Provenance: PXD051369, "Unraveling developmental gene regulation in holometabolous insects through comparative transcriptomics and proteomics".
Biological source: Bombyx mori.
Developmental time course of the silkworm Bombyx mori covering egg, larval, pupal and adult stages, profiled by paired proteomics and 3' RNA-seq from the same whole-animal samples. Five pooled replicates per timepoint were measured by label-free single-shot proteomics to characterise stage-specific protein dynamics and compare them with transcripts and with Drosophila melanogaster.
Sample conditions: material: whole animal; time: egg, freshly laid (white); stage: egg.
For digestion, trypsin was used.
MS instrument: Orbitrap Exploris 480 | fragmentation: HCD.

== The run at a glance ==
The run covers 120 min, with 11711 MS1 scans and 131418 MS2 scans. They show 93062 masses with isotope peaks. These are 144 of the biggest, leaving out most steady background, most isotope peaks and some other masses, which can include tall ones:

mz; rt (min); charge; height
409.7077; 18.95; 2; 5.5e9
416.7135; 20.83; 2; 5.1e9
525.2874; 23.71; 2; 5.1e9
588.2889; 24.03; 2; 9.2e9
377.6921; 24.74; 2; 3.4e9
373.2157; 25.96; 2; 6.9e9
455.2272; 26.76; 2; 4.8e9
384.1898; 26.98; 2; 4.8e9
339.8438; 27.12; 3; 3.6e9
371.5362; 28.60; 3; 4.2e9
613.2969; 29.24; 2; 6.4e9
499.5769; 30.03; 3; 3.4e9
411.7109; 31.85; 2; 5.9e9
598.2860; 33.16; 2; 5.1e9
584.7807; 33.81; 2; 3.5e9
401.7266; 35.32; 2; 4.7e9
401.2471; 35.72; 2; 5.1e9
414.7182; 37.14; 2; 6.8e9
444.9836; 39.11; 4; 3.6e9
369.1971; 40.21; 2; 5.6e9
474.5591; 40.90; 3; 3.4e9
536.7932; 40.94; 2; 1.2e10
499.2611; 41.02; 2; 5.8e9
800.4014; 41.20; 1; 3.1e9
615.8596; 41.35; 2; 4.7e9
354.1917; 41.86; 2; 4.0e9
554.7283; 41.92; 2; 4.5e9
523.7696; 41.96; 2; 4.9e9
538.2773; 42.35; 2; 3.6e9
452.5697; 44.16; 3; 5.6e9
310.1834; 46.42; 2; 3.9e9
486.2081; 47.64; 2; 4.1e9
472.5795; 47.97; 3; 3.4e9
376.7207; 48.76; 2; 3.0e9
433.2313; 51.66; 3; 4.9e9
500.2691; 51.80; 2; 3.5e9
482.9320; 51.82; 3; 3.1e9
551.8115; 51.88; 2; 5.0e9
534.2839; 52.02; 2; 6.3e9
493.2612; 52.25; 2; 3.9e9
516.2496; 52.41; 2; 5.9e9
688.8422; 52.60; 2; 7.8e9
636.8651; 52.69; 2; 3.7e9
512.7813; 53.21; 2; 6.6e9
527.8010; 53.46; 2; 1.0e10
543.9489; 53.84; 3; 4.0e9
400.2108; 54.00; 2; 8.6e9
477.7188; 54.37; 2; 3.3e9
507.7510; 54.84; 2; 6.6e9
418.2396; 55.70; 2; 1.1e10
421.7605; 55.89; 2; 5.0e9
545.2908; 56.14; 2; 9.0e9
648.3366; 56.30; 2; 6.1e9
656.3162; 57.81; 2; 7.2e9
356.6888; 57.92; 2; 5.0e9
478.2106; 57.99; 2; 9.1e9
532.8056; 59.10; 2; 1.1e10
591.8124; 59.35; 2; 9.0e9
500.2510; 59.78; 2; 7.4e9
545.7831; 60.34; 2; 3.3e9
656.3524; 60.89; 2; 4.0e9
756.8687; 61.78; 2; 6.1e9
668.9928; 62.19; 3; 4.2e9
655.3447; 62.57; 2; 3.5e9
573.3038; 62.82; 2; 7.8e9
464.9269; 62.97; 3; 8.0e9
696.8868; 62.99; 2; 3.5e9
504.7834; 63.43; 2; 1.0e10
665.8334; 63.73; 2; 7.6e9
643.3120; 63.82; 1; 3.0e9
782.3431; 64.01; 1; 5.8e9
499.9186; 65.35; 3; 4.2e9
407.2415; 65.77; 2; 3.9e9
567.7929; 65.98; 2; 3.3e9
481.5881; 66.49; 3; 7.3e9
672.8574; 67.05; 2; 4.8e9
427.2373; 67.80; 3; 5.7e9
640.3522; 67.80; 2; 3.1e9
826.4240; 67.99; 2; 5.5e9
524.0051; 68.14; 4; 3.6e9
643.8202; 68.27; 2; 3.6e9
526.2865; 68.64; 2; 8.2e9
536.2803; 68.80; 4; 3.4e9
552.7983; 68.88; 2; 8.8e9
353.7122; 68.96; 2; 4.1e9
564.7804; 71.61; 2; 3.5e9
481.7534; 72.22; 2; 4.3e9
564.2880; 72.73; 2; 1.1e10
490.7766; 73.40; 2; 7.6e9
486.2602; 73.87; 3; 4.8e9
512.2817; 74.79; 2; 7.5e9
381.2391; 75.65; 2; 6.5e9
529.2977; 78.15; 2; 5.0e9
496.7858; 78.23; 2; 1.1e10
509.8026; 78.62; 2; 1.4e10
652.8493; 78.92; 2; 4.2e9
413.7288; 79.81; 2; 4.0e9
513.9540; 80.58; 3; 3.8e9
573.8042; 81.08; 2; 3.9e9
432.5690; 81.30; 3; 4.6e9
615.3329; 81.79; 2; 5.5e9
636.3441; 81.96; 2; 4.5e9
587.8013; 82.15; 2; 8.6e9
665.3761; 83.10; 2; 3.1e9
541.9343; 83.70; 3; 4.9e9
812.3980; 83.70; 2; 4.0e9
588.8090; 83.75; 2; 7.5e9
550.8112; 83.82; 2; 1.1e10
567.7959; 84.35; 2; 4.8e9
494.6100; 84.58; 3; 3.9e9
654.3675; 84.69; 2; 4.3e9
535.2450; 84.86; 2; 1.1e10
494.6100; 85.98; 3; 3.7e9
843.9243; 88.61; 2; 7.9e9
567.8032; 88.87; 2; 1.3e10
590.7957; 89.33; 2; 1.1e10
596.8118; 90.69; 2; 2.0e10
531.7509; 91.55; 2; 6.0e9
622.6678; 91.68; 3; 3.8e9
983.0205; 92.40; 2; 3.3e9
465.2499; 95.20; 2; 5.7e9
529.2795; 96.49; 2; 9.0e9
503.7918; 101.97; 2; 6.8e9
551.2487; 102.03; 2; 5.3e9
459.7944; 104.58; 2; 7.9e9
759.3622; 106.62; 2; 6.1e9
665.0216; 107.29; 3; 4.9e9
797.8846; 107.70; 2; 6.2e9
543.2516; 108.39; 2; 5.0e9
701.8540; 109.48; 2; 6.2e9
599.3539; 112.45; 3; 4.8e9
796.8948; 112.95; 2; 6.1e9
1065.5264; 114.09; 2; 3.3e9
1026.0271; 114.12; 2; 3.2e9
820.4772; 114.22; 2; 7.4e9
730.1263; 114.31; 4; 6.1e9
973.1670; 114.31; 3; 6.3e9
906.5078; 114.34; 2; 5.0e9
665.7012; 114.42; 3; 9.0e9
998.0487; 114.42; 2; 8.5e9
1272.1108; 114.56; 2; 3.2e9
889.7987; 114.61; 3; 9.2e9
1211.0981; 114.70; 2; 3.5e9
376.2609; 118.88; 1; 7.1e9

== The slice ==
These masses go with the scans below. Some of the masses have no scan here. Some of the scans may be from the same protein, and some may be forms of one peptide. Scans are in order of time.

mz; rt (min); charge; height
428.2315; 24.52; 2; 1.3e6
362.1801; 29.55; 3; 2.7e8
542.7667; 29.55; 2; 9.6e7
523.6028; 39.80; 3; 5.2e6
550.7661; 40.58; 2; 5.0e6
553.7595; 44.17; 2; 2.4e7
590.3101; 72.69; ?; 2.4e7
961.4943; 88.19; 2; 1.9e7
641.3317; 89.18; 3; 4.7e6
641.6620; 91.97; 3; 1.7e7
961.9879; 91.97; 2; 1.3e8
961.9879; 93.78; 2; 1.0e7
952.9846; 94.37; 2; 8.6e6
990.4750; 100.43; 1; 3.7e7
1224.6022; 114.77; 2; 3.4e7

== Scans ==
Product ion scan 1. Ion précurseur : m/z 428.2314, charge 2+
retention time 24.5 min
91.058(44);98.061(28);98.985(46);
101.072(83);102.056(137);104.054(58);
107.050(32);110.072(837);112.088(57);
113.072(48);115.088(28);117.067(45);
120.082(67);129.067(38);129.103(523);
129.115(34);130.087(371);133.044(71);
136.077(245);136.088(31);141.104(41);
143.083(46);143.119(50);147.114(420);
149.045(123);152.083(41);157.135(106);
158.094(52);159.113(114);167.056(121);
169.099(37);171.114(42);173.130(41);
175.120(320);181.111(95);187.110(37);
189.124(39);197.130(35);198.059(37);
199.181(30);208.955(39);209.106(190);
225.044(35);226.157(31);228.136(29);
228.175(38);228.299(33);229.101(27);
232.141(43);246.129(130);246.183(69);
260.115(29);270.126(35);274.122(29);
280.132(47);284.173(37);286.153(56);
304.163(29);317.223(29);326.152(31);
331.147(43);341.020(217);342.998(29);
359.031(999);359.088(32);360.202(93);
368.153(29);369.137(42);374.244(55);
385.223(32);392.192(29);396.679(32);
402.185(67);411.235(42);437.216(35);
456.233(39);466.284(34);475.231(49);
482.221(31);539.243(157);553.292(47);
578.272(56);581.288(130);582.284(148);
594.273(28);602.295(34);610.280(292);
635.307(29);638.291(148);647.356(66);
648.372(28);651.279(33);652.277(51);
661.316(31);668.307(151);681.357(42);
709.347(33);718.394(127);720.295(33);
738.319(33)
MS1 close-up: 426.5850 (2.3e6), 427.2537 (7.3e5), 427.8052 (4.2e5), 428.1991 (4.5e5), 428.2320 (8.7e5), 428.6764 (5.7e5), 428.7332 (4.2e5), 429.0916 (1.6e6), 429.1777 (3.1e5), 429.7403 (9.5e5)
Fragment matches:
y1 147.114
y2 246.183
y3 317.223
y4 374.244
y6 647.356
y7 718.394
b2 209.106
b3 369.137
b4 482.221
b5 539.243
b5^2 270.126
b6 610.280
b7 709.347
y1-18 129.103
y1-17 130.087
a2 181.111
a6 582.284
a7 681.357
GAV internal 228.136
C[+57.0215]LG internal 331.147
AC[+57.0215]LG internal 402.185
imm(H) 110.072
imm(C(cam)) 133.044
Plausible peptides: {"HAC[+57.0215]LGAVK": 0.99}
From: Apolipophorins (A0A8R2AKU9)

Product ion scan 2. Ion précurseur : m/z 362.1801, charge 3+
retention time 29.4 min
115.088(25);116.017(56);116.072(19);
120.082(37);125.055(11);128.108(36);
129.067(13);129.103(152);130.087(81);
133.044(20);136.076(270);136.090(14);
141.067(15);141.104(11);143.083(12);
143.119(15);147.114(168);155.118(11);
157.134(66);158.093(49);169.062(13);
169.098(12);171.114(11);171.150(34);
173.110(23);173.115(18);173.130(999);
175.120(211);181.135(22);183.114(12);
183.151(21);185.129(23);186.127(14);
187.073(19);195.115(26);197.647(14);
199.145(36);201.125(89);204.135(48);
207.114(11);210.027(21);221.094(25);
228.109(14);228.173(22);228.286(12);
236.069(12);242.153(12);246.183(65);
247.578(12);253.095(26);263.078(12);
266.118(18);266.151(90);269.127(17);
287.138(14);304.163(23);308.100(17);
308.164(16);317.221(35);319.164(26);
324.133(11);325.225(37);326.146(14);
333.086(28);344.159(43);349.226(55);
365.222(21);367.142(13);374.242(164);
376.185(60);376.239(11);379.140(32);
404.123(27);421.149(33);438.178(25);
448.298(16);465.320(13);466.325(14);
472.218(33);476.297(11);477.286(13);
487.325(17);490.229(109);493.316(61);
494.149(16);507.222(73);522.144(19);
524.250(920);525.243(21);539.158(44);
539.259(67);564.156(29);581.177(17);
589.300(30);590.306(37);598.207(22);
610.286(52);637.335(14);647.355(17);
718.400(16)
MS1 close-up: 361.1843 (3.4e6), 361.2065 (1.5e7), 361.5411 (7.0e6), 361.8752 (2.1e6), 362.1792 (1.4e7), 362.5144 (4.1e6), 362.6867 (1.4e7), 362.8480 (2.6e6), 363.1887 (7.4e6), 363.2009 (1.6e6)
Against scan 1, this peptide measures about 229.07 Da heavier. Shared peaks include scan 1's y1, y2, y3, y4, y6 and y7. Moved by the same mass: that scan's b2 to 438.178 (b4 here), b3 to 598.207 (b5 here).
Fragment matches:
y1 147.114
y2 246.183
y3 317.221
y4 374.242
y5 487.325
y6 647.355
y7 718.400
b3 367.142
b4 438.178
b5 598.207
y1-18 129.103
y1-17 130.087
b4-17 421.149
b5-17 581.177
imm(C(cam)) 133.044
Plausible peptides: {"NDHAC[+57.0215]LGAVK": 0.90}
From: Apolipophorins (A0A8R2AKU9)
Another precursor seems to contribute: KVPPAVEGER (3+), giving y1 175.120, b2 228.173, y2 304.163, b3 325.225, y4 490.229, b5 493.316, y5 589.300

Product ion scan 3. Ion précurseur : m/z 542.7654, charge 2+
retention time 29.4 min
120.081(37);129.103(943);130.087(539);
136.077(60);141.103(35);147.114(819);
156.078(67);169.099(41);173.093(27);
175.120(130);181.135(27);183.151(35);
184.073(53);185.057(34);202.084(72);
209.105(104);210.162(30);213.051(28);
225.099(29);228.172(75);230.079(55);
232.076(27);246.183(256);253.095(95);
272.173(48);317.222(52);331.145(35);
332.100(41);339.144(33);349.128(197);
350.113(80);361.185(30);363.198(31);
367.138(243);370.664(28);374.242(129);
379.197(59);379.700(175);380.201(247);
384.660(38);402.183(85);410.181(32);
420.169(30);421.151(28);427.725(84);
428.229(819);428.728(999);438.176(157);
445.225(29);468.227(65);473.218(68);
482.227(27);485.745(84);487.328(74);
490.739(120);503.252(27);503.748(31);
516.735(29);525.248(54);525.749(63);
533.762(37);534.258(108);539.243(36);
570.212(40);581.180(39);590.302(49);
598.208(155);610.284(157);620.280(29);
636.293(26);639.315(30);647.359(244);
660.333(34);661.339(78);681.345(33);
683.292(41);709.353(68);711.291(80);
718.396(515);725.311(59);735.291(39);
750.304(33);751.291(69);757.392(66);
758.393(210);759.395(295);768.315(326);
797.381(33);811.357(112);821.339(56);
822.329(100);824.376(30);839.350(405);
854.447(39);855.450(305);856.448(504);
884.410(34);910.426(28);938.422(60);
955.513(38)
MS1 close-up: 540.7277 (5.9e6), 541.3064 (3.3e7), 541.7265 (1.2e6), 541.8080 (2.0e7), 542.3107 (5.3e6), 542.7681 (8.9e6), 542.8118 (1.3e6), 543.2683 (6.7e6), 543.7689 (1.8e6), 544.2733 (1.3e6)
The same neutral mass as scan 2, in a different charge state and at about the same time. The peaks in common include that scan's b5, y1, y2, y3, y4, y5, y6 and y7.
Fragment matches:
y1 147.114
y2 246.183
y3 317.222
y4 374.242
y5 487.328
y6 647.359
y7 718.396
y8 855.450
y8^2 428.229
y9^2 485.745
b2 230.079
b3 367.138
b4 438.176
b5 598.208
b6 711.291
b7 768.315
b7^2 384.660
b8 839.350
b9 938.422
y1-18 129.103
y1-17 130.087
b2-17 213.051
b3-18 349.128
b3-17 350.113
b4-18 420.169
b4-17 421.151
b5-17 581.180
b7-18 750.304
b7-17 751.291
b8-18 821.339
b8-17 822.329
a2 202.084
a3 339.144
a4 410.181
a5 570.212
a8 811.357
a9 910.426
precursor-18^2 533.762
precursor-17^2 534.258
HA internal 209.105
DH-28 internal 225.099
AC[+57.0215] internal 232.076
DH internal 253.095
C[+57.0215]LG internal 331.145
AC[+57.0215]LG internal 402.183
Plausible peptides: {"NDHAC[+57.0215]LGAVK": 0.99}
From: Apolipophorins (A0A8R2AKU9)
Another precursor seems to contribute: KVPPAVEGER (2+), giving y1 175.120, b2 228.172, y3 361.185, y6 660.333, y7 757.392, y8 854.447

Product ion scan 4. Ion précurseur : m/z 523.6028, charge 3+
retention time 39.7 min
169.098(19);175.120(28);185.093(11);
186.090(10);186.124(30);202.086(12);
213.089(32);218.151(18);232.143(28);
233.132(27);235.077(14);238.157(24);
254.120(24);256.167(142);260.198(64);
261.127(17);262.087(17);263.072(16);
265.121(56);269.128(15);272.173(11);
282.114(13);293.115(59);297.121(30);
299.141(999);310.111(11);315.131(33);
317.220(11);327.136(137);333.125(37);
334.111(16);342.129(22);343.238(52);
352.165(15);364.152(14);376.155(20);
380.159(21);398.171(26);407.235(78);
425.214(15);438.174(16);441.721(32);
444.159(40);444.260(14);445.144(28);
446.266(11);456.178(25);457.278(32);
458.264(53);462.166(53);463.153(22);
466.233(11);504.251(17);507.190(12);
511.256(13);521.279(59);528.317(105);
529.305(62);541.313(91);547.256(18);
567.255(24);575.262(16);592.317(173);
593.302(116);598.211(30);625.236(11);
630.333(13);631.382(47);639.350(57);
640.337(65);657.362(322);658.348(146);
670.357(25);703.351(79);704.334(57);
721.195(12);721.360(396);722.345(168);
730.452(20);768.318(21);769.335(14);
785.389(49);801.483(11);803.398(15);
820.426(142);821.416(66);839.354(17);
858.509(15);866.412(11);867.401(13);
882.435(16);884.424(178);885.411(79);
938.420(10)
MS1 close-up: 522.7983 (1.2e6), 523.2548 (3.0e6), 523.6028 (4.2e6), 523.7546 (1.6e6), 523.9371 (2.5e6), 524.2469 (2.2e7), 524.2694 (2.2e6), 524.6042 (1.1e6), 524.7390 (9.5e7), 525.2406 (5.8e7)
Fragment matches:
y2 218.151
y3 317.220
y4 446.266
y5 631.382
y6 730.452
y7 801.483
y8 858.509
y12^2 670.357
b4 438.174
b5 598.211
b7 768.318
b8 839.354
b9 938.420
a2 202.086
Plausible peptides: {"NDHAC[+57.0215]LGAVK[+57.0215]EVAK": 0.40}
From: Apolipophorins (A0A8R2AKU9), if the peptide is right

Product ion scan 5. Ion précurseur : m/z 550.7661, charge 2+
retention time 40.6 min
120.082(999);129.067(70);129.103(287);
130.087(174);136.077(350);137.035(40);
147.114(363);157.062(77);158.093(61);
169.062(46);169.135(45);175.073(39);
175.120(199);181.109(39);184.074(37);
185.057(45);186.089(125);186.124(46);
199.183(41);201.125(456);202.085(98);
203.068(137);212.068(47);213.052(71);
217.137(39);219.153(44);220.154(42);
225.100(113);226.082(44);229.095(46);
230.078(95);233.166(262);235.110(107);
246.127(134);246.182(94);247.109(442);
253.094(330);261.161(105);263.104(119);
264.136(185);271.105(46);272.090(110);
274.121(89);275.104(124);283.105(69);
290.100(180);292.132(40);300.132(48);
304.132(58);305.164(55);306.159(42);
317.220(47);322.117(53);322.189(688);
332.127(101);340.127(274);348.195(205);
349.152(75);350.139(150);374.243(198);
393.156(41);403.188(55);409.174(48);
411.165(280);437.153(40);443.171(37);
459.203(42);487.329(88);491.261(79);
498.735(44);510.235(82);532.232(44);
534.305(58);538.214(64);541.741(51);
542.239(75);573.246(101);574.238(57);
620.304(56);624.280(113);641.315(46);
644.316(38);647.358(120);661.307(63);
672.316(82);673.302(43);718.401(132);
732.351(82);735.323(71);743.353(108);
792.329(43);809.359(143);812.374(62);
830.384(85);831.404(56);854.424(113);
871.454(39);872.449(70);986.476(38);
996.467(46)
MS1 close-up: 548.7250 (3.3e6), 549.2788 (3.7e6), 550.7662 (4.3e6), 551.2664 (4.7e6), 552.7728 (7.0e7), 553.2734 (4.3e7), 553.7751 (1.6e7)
Against scan 2, this peptide measures about 16.00 Da heavier. Shared peaks include that scan's y1, y2, y3, y4, y5, y6 and y7.
Fragment matches:
y1 147.114
y2 246.182
y3 317.220
y4 374.243
y5 487.329
y6 647.358
y7 718.401
y8 871.454
y9 986.476
b2 230.078
y1-18 129.103
y1-17 130.087
y8-17 854.424
b2-18 212.068
b2-17 213.052
a2 202.085
Plausible peptides: {"NDH[+15.9949]AC[+57.0215]LGAVK": 0.90}
From: Apolipophorins (A0A8R2AKU9)

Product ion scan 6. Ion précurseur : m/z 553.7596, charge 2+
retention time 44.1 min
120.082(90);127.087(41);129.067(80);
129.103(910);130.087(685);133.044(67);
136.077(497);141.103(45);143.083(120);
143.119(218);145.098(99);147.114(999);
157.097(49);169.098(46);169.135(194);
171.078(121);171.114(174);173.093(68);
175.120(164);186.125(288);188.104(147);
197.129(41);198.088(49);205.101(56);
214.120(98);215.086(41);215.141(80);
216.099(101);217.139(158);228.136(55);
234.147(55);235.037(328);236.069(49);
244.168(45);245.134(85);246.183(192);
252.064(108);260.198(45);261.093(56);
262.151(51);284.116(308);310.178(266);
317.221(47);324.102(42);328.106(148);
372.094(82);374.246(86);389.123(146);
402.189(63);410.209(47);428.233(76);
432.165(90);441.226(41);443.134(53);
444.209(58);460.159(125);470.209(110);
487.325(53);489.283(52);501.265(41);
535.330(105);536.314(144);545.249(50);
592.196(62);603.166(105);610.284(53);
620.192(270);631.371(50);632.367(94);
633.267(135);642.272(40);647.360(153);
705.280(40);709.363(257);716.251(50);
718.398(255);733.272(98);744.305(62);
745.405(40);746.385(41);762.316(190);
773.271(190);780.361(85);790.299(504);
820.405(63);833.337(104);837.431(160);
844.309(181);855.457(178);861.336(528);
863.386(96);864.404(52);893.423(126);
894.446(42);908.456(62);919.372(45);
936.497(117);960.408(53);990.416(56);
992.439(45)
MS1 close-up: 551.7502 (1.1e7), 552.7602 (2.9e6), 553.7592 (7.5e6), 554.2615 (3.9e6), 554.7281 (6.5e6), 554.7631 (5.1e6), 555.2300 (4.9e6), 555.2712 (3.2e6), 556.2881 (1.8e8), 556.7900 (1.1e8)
Against scan 2, the neutral mass is about 21.99 Da heavier. The peaks in common include scan 2's y1, y2, y3, y4, y5, y6 and y7. Moved by the same mass: scan 2's b3 to 389.123, b4 to 460.159, b5 to 620.192.
Fragment matches:
y1 147.114
y2 246.183
y3 317.221
y4 374.246
y5 487.325
y5^2 244.168
y6 647.360
y7 718.398
y8 855.457
y8^2 428.233
b2 252.064
b3 389.123
b4 460.159
b5 620.192
b6 733.272
b7 790.299
b8 861.336
b9 960.408
y1-18 129.103
y1-17 130.087
b2-17 235.037
b3-17 372.094
b4-17 443.134
b5-17 603.166
b6-17 716.251
b7-17 773.271
b8-17 844.309
a4 432.165
a5 592.196
a6 705.280
a8 833.337
precursor-17^2 545.249
GA internal 129.067
LG-28 internal 143.119
LG internal 171.114
GAV internal 228.136
imm(C(cam)) 133.044
Plausible peptides: {"NDHAC[+57.0215]LGAVK with a sodium ion in place of a proton (+21.982 Da); the site is not settled": 0.90}
From: Apolipophorins (A0A8R2AKU9)

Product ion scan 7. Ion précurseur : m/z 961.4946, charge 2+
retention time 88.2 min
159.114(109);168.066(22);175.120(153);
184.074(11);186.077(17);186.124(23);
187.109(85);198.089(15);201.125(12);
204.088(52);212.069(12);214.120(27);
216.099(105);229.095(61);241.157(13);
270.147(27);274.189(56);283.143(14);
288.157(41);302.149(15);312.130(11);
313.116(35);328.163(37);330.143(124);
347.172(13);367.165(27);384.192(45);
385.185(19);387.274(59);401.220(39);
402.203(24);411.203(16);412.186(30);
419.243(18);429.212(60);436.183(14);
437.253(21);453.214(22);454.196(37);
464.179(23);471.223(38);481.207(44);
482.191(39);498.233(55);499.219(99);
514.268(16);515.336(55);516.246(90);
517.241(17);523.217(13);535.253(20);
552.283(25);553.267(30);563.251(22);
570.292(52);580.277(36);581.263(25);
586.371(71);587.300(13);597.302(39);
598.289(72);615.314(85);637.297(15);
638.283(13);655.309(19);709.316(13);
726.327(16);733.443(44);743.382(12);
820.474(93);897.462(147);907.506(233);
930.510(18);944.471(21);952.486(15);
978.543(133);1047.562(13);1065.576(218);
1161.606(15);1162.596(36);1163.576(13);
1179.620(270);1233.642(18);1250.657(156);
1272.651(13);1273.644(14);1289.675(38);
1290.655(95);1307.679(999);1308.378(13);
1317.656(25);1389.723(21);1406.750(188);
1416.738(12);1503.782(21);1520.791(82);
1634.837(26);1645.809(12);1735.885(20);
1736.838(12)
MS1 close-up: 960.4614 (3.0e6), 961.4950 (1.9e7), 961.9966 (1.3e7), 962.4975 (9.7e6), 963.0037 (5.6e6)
Fragment matches:
y1 175.120
y2 274.189
y3 387.274
y4 515.336
y5 586.371
y6 733.443
y7 820.474
y8 907.506
y9 978.543
y10 1065.576
y11 1179.620
y12 1250.657
y13 1307.679
y14 1406.750
y15 1520.791
y16 1634.837
y17 1735.885
b2 187.109
b3 288.157
b4 402.203
b5 516.246
b6 615.314
y10-18 1047.562
y11-18 1161.606
y11-17 1162.596
y13-18 1289.675
y13-17 1290.655
y14-17 1389.723
b3-18 270.147
b4-18 384.192
b5-18 498.233
b5-17 499.219
b6-18 597.302
b6-17 598.289
b7-17 655.309
a2 159.114
precursor-18^2 952.486
NV-28 internal 186.124
TN-18 internal 198.089
VT internal 201.125
NV internal 214.120
TN internal 216.099
NN internal 229.095
TNN-18 internal 312.130
NNV internal 328.163
TNN internal 330.143
FAQ internal 347.172
NNVG internal 385.185
VTNN internal 429.212
Plausible peptides: {"SVTNNVGANSASSFAQLVR": 0.99}
From: Apolipophorins (A0A8R2AKU9)

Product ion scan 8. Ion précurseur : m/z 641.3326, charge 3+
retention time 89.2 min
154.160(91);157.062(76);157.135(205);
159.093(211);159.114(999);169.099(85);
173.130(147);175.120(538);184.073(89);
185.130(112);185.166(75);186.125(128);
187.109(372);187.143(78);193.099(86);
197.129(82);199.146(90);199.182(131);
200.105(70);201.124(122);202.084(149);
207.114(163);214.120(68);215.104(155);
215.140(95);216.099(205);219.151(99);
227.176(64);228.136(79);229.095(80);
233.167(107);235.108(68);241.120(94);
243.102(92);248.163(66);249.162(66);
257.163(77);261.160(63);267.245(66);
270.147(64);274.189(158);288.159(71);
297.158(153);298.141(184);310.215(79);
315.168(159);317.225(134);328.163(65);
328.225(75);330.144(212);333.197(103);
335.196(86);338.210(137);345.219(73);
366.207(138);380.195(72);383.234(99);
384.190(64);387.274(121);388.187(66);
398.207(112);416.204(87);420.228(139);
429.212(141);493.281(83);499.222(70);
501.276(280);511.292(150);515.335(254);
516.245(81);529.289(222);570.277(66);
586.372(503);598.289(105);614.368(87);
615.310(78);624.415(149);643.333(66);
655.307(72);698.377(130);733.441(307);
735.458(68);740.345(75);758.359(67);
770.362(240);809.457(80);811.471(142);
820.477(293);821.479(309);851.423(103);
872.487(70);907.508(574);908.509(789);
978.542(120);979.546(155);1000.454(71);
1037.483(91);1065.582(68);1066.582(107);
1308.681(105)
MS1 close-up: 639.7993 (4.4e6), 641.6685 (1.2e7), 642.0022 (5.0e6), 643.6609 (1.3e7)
The same neutral mass as scan 7, in a different charge state. Shared peaks include scan 7's y3, y4, y5, y6, y7, y8, y9 and y10.
Fragment matches:
y1 175.120
y2 274.189
y3 387.274
y4 515.335
y5 586.372
y6 733.441
y7 820.477
y8 907.508
y9 978.542
y10 1065.582
b2 187.109
b3 288.159
b5 516.245
b6 615.310
y2-17 257.163
b2-18 169.099
b3-18 270.147
b4-18 384.190
b5-17 499.222
b6-17 598.289
b7-17 655.307
a2 159.114
VGA internal 228.136
VTN-18 internal 297.158
VTN internal 315.168
NNV internal 328.163
TNN internal 330.144
VTNN internal 429.212
y7 iso1 821.479
Plausible peptides: {"SVTNNVGANSASSFAQLVR": 0.99}
From: Apolipophorins (A0A8R2AKU9)

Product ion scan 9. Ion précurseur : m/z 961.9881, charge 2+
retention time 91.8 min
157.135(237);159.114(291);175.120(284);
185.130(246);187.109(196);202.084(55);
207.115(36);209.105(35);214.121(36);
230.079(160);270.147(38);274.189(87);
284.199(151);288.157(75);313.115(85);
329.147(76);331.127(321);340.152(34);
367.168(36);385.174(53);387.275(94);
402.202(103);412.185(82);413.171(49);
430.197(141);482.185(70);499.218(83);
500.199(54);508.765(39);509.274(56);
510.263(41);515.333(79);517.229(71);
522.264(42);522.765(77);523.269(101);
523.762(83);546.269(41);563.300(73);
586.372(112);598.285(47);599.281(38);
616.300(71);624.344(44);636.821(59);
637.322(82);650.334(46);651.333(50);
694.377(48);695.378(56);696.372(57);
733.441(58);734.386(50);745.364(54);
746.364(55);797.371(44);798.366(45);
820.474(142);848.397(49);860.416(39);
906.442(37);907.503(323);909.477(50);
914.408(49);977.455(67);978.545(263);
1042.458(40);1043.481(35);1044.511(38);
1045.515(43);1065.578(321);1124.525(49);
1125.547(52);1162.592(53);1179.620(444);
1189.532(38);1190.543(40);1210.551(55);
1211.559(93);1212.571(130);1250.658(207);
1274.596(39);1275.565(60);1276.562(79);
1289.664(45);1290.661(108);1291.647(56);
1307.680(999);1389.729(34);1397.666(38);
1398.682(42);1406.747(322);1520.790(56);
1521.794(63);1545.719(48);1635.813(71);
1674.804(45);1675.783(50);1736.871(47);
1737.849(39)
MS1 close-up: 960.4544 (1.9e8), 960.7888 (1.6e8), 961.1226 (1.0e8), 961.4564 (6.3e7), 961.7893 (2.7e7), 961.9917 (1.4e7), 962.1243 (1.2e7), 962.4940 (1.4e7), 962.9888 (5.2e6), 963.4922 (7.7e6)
Compared with scan 8, this peptide measures about 0.99 Da heavier. Shared peaks include that scan's y3, y4, y5, y6, y7, y8, y9 and y10. Moved by the same mass: that scan's b5 to 517.229, b6 to 616.300.
Fragment matches:
y1 175.120
y2 274.189
y3 387.275
y4 515.333
y5 586.372
y6 733.441
y7 820.474
y8 907.503
y9 978.545
y10 1065.578
y11 1179.620
y12 1250.658
y13 1307.680
y14 1406.747
y15 1520.790
y16 1635.813
y17 1736.871
b2 187.109
b3 288.157
b5 517.229
b6 616.300
b13 1190.543
y11-17 1162.592
y13-18 1289.664
y13-17 1290.661
y14-17 1389.729
b3-18 270.147
b4-18 385.174
b5-18 499.218
b5-17 500.199
b6-18 598.285
a2 159.114
NS internal 202.084
NV internal 214.121
N[+0.9840]N internal 230.079
TN[+0.9840]N-18 internal 313.115
N[+0.9840]NV internal 329.147
TN[+0.9840]N internal 331.127
VTN[+0.9840]N internal 430.197
y15 iso1 1521.794
Plausible peptides: {"SVTN[+0.9840]NVGANSASSFAQLVR": 0.65, "SVTNN[+0.9840]VGANSASSFAQLVR": 0.35}
Too few site-determining ions to place the modification firmly.
From: Apolipophorins (A0A8R2AKU9)

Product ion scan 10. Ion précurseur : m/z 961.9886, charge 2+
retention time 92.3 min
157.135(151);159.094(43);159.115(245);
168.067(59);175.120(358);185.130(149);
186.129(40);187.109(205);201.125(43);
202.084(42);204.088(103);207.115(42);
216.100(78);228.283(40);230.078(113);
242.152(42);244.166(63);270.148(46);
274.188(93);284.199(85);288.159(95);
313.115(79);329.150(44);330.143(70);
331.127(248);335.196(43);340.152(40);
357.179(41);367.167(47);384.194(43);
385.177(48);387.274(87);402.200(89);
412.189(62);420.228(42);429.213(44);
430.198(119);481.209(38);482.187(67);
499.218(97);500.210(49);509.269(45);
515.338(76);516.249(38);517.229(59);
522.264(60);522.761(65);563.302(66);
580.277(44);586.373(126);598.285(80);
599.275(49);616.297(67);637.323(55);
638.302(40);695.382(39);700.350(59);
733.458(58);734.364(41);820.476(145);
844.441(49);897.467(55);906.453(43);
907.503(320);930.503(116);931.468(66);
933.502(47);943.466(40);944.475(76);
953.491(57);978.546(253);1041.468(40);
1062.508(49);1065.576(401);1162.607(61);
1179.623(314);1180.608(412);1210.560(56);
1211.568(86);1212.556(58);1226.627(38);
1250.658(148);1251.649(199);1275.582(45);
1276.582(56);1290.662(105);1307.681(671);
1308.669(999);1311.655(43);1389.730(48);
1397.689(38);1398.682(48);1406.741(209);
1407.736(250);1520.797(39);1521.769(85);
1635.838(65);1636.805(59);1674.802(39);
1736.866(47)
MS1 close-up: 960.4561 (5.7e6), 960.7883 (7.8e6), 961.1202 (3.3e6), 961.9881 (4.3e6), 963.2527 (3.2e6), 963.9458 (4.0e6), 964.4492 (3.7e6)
Compared with scan 8, the neutral mass is about 0.99 Da heavier. The peaks in common include that scan's y2, y3, y4, y5, y7, y8, y9 and y10. Shifted by that mass: scan 8's b5 to 517.229, b6 to 616.297.
Fragment matches:
y1 175.120
y2 274.188
y3 387.274
y4 515.338
y5 586.373
y7 820.476
y8 907.503
y9 978.546
y10 1065.576
y11 1179.623
y12 1250.658
y13 1307.681
y14 1406.741
y15 1521.769
y16 1635.838
y17 1736.866
b2 187.109
b3 288.159
b4 402.200
b5 517.229
b6 616.297
y11-17 1162.607
y13-17 1290.662
y14-17 1389.730
b3-18 270.148
b4-18 384.194
b4-17 385.177
b5-18 499.218
b5-17 500.210
b6-18 598.285
b6-17 599.275
a2 159.115
precursor-17^2 953.491
VT internal 201.125
NS internal 202.084
TN internal 216.100
NN[+0.9840] internal 230.078
QL internal 242.152
TNN[+0.9840]-18 internal 313.115
NN[+0.9840]V internal 329.150
GANS internal 330.143
TNN[+0.9840] internal 331.127
VTNN[+0.9840] internal 430.198
y14 iso1 1407.736
Plausible peptides: {"SVTNN[+0.9840]VGANSASSFAQLVR": 0.85, "SVTN[+0.9840]NVGANSASSFAQLVR": 0.10}
Too few site-determining ions to place the modification firmly.
From: Apolipophorins (A0A8R2AKU9)

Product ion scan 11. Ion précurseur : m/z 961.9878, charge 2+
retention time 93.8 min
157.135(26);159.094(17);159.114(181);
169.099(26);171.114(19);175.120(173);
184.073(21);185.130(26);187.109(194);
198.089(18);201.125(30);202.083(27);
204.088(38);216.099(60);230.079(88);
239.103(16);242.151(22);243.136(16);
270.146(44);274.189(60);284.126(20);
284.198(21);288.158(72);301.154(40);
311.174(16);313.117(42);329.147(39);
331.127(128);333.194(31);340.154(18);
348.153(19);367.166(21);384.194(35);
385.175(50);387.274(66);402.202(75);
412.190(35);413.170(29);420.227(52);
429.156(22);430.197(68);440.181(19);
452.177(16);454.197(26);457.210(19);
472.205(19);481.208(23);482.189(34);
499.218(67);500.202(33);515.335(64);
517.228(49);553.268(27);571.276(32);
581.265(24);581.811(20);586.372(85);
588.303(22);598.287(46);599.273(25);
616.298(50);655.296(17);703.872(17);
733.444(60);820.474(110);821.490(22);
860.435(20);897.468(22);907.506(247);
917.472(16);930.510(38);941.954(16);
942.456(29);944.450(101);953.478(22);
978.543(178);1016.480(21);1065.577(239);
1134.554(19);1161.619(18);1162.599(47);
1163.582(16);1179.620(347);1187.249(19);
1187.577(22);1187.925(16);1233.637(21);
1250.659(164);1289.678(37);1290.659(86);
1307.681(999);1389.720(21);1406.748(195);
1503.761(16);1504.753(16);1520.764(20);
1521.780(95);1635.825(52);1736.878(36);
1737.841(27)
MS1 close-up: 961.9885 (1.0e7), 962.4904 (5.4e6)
Same precursor as scan 10. The peaks in common include that scan's y10, y11, y12, y13, y14, y15, y16 and y17.
Fragment matches:
y1 175.120
y2 274.189
y3 387.274
y4 515.335
y5 586.372
y6 733.444
y7 820.474
y8 907.506
y9 978.543
y10 1065.577
y11 1179.620
y12 1250.659
y13 1307.681
y14 1406.748
y14^2 703.872
y15 1521.780
y16 1635.825
y17 1736.878
b2 187.109
b3 288.158
b4 402.202
b5 517.228
b6 616.298
b11 1016.480
y11-18 1161.619
y11-17 1162.599
y12-17 1233.637
y13-18 1289.678
y13-17 1290.659
y14-17 1389.720
y15-18 1503.761
y15-17 1504.753
b2-18 169.099
b3-18 270.146
b4-18 384.194
b4-17 385.175
b5-18 499.218
b5-17 500.202
b6-18 598.287
b6-17 599.273
a2 159.114
a6 588.303
precursor-17^2 953.478
NS-18 internal 184.073
TN-18 internal 198.089
VT internal 201.125
NS internal 202.083
TN internal 216.099
NN[+0.9840] internal 230.079
QL internal 242.151
TNN[+0.9840]-18 internal 313.117
NN[+0.9840]V internal 329.147
TNN[+0.9840] internal 331.127
VTNN[+0.9840] internal 430.197
Plausible peptides: {"SVTNN[+0.9840]VGANSASSFAQLVR": 0.99}
From: Apolipophorins (A0A8R2AKU9)

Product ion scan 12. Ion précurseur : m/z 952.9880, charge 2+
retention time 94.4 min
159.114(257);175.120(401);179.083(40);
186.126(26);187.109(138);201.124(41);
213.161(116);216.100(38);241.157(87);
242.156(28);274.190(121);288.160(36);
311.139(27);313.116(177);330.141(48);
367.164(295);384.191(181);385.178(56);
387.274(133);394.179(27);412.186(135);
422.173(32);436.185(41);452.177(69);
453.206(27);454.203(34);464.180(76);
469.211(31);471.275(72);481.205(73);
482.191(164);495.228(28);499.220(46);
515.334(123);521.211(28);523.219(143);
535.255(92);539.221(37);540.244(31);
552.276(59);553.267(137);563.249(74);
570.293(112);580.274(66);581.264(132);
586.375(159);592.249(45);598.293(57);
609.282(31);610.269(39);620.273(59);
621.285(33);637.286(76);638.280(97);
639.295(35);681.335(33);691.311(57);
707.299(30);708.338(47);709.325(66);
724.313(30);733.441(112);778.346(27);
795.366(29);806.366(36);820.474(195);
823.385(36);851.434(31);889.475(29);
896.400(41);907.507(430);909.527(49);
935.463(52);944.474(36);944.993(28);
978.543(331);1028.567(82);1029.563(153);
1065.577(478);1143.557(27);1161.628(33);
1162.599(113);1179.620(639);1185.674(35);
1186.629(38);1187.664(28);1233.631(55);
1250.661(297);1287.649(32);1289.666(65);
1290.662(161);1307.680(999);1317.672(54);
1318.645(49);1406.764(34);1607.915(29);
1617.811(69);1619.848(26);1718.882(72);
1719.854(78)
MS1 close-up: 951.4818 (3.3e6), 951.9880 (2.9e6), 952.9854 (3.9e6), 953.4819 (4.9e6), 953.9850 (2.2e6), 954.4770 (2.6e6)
Fragment matches:
y1 175.120
y2 274.190
y3 387.274
y4 515.334
y5 586.375
y6 733.441
y7 820.474
y8 907.507
y9 978.543
y10 1065.577
y11 1179.620
y12 1250.661
y13 1307.680
y16 1617.811
b2 187.109
b3 288.160
b4 385.178
b5 499.220
b6 598.293
y11-17 1162.599
y12-17 1233.631
y13-18 1289.666
y13-17 1290.662
b4-18 367.164
b5-18 481.205
b5-17 482.191
b6-18 580.274
b6-17 581.264
b7-17 638.280
b8-18 708.338
b8-17 709.325
a2 159.114
a6 570.293
precursor-17^2 944.474
VT internal 201.124
LV internal 213.161
N[-17.0265]NV internal 311.139
TN[-17.0265]N internal 313.116
GANS internal 330.141
VTN[-17.0265]N internal 412.186
Plausible peptides: {"SVTN[-17.0265]NVGANSASSFAQLVR": 0.30, "SVTNN[-17.0265]VGANSASSFAQLVR": 0.10}
Too few site-determining ions to place the modification firmly.
From: Apolipophorins (A0A8R2AKU9), if the peptide is right

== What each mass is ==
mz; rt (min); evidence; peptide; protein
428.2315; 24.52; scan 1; HAC[+57.0215]LGAVK; Apolipophorins (A0A8R2AKU9)
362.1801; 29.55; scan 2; NDHAC[+57.0215]LGAVK; Apolipophorins (A0A8R2AKU9)
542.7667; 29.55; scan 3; NDHAC[+57.0215]LGAVK; Apolipophorins (A0A8R2AKU9)
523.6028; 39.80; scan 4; NDHAC[+57.0215]LGAVK[+57.0215]EVAK (only a guess); Apolipophorins (A0A8R2AKU9), if the peptide is right
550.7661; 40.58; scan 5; NDH[+15.9949]AC[+57.0215]LGAVK; Apolipophorins (A0A8R2AKU9)
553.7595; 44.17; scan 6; NDHAC[+57.0215]LGAVK with a sodium ion in place of a proton (+21.982 Da); the site is not settled; Apolipophorins (A0A8R2AKU9)
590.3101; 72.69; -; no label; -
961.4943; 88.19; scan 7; SVTNNVGANSASSFAQLVR; Apolipophorins (A0A8R2AKU9)
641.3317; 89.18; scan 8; SVTNNVGANSASSFAQLVR; Apolipophorins (A0A8R2AKU9)
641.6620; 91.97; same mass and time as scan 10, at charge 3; SVTNN[+0.9840]VGANSASSFAQLVR (site uncertain); Apolipophorins (A0A8R2AKU9)
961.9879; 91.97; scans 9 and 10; SVTNN[+0.9840]VGANSASSFAQLVR (site uncertain); Apolipophorins (A0A8R2AKU9)
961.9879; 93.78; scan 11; SVTNN[+0.9840]VGANSASSFAQLVR; Apolipophorins (A0A8R2AKU9)
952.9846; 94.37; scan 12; SVTN[-17.0265]NVGANSASSFAQLVR (only a guess); Apolipophorins (A0A8R2AKU9), if the peptide is right
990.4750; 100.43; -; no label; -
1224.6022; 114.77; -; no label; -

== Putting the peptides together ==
- Scans 1, 2, 3, 5, 6, 7, 8, 9, 10 and 11: 3 peptides of Apolipophorins (A0A8R2AKU9). These scans cover residues 290-299 and 304-322 of its 3314 residues. Scans 4 and 12 may belong here too.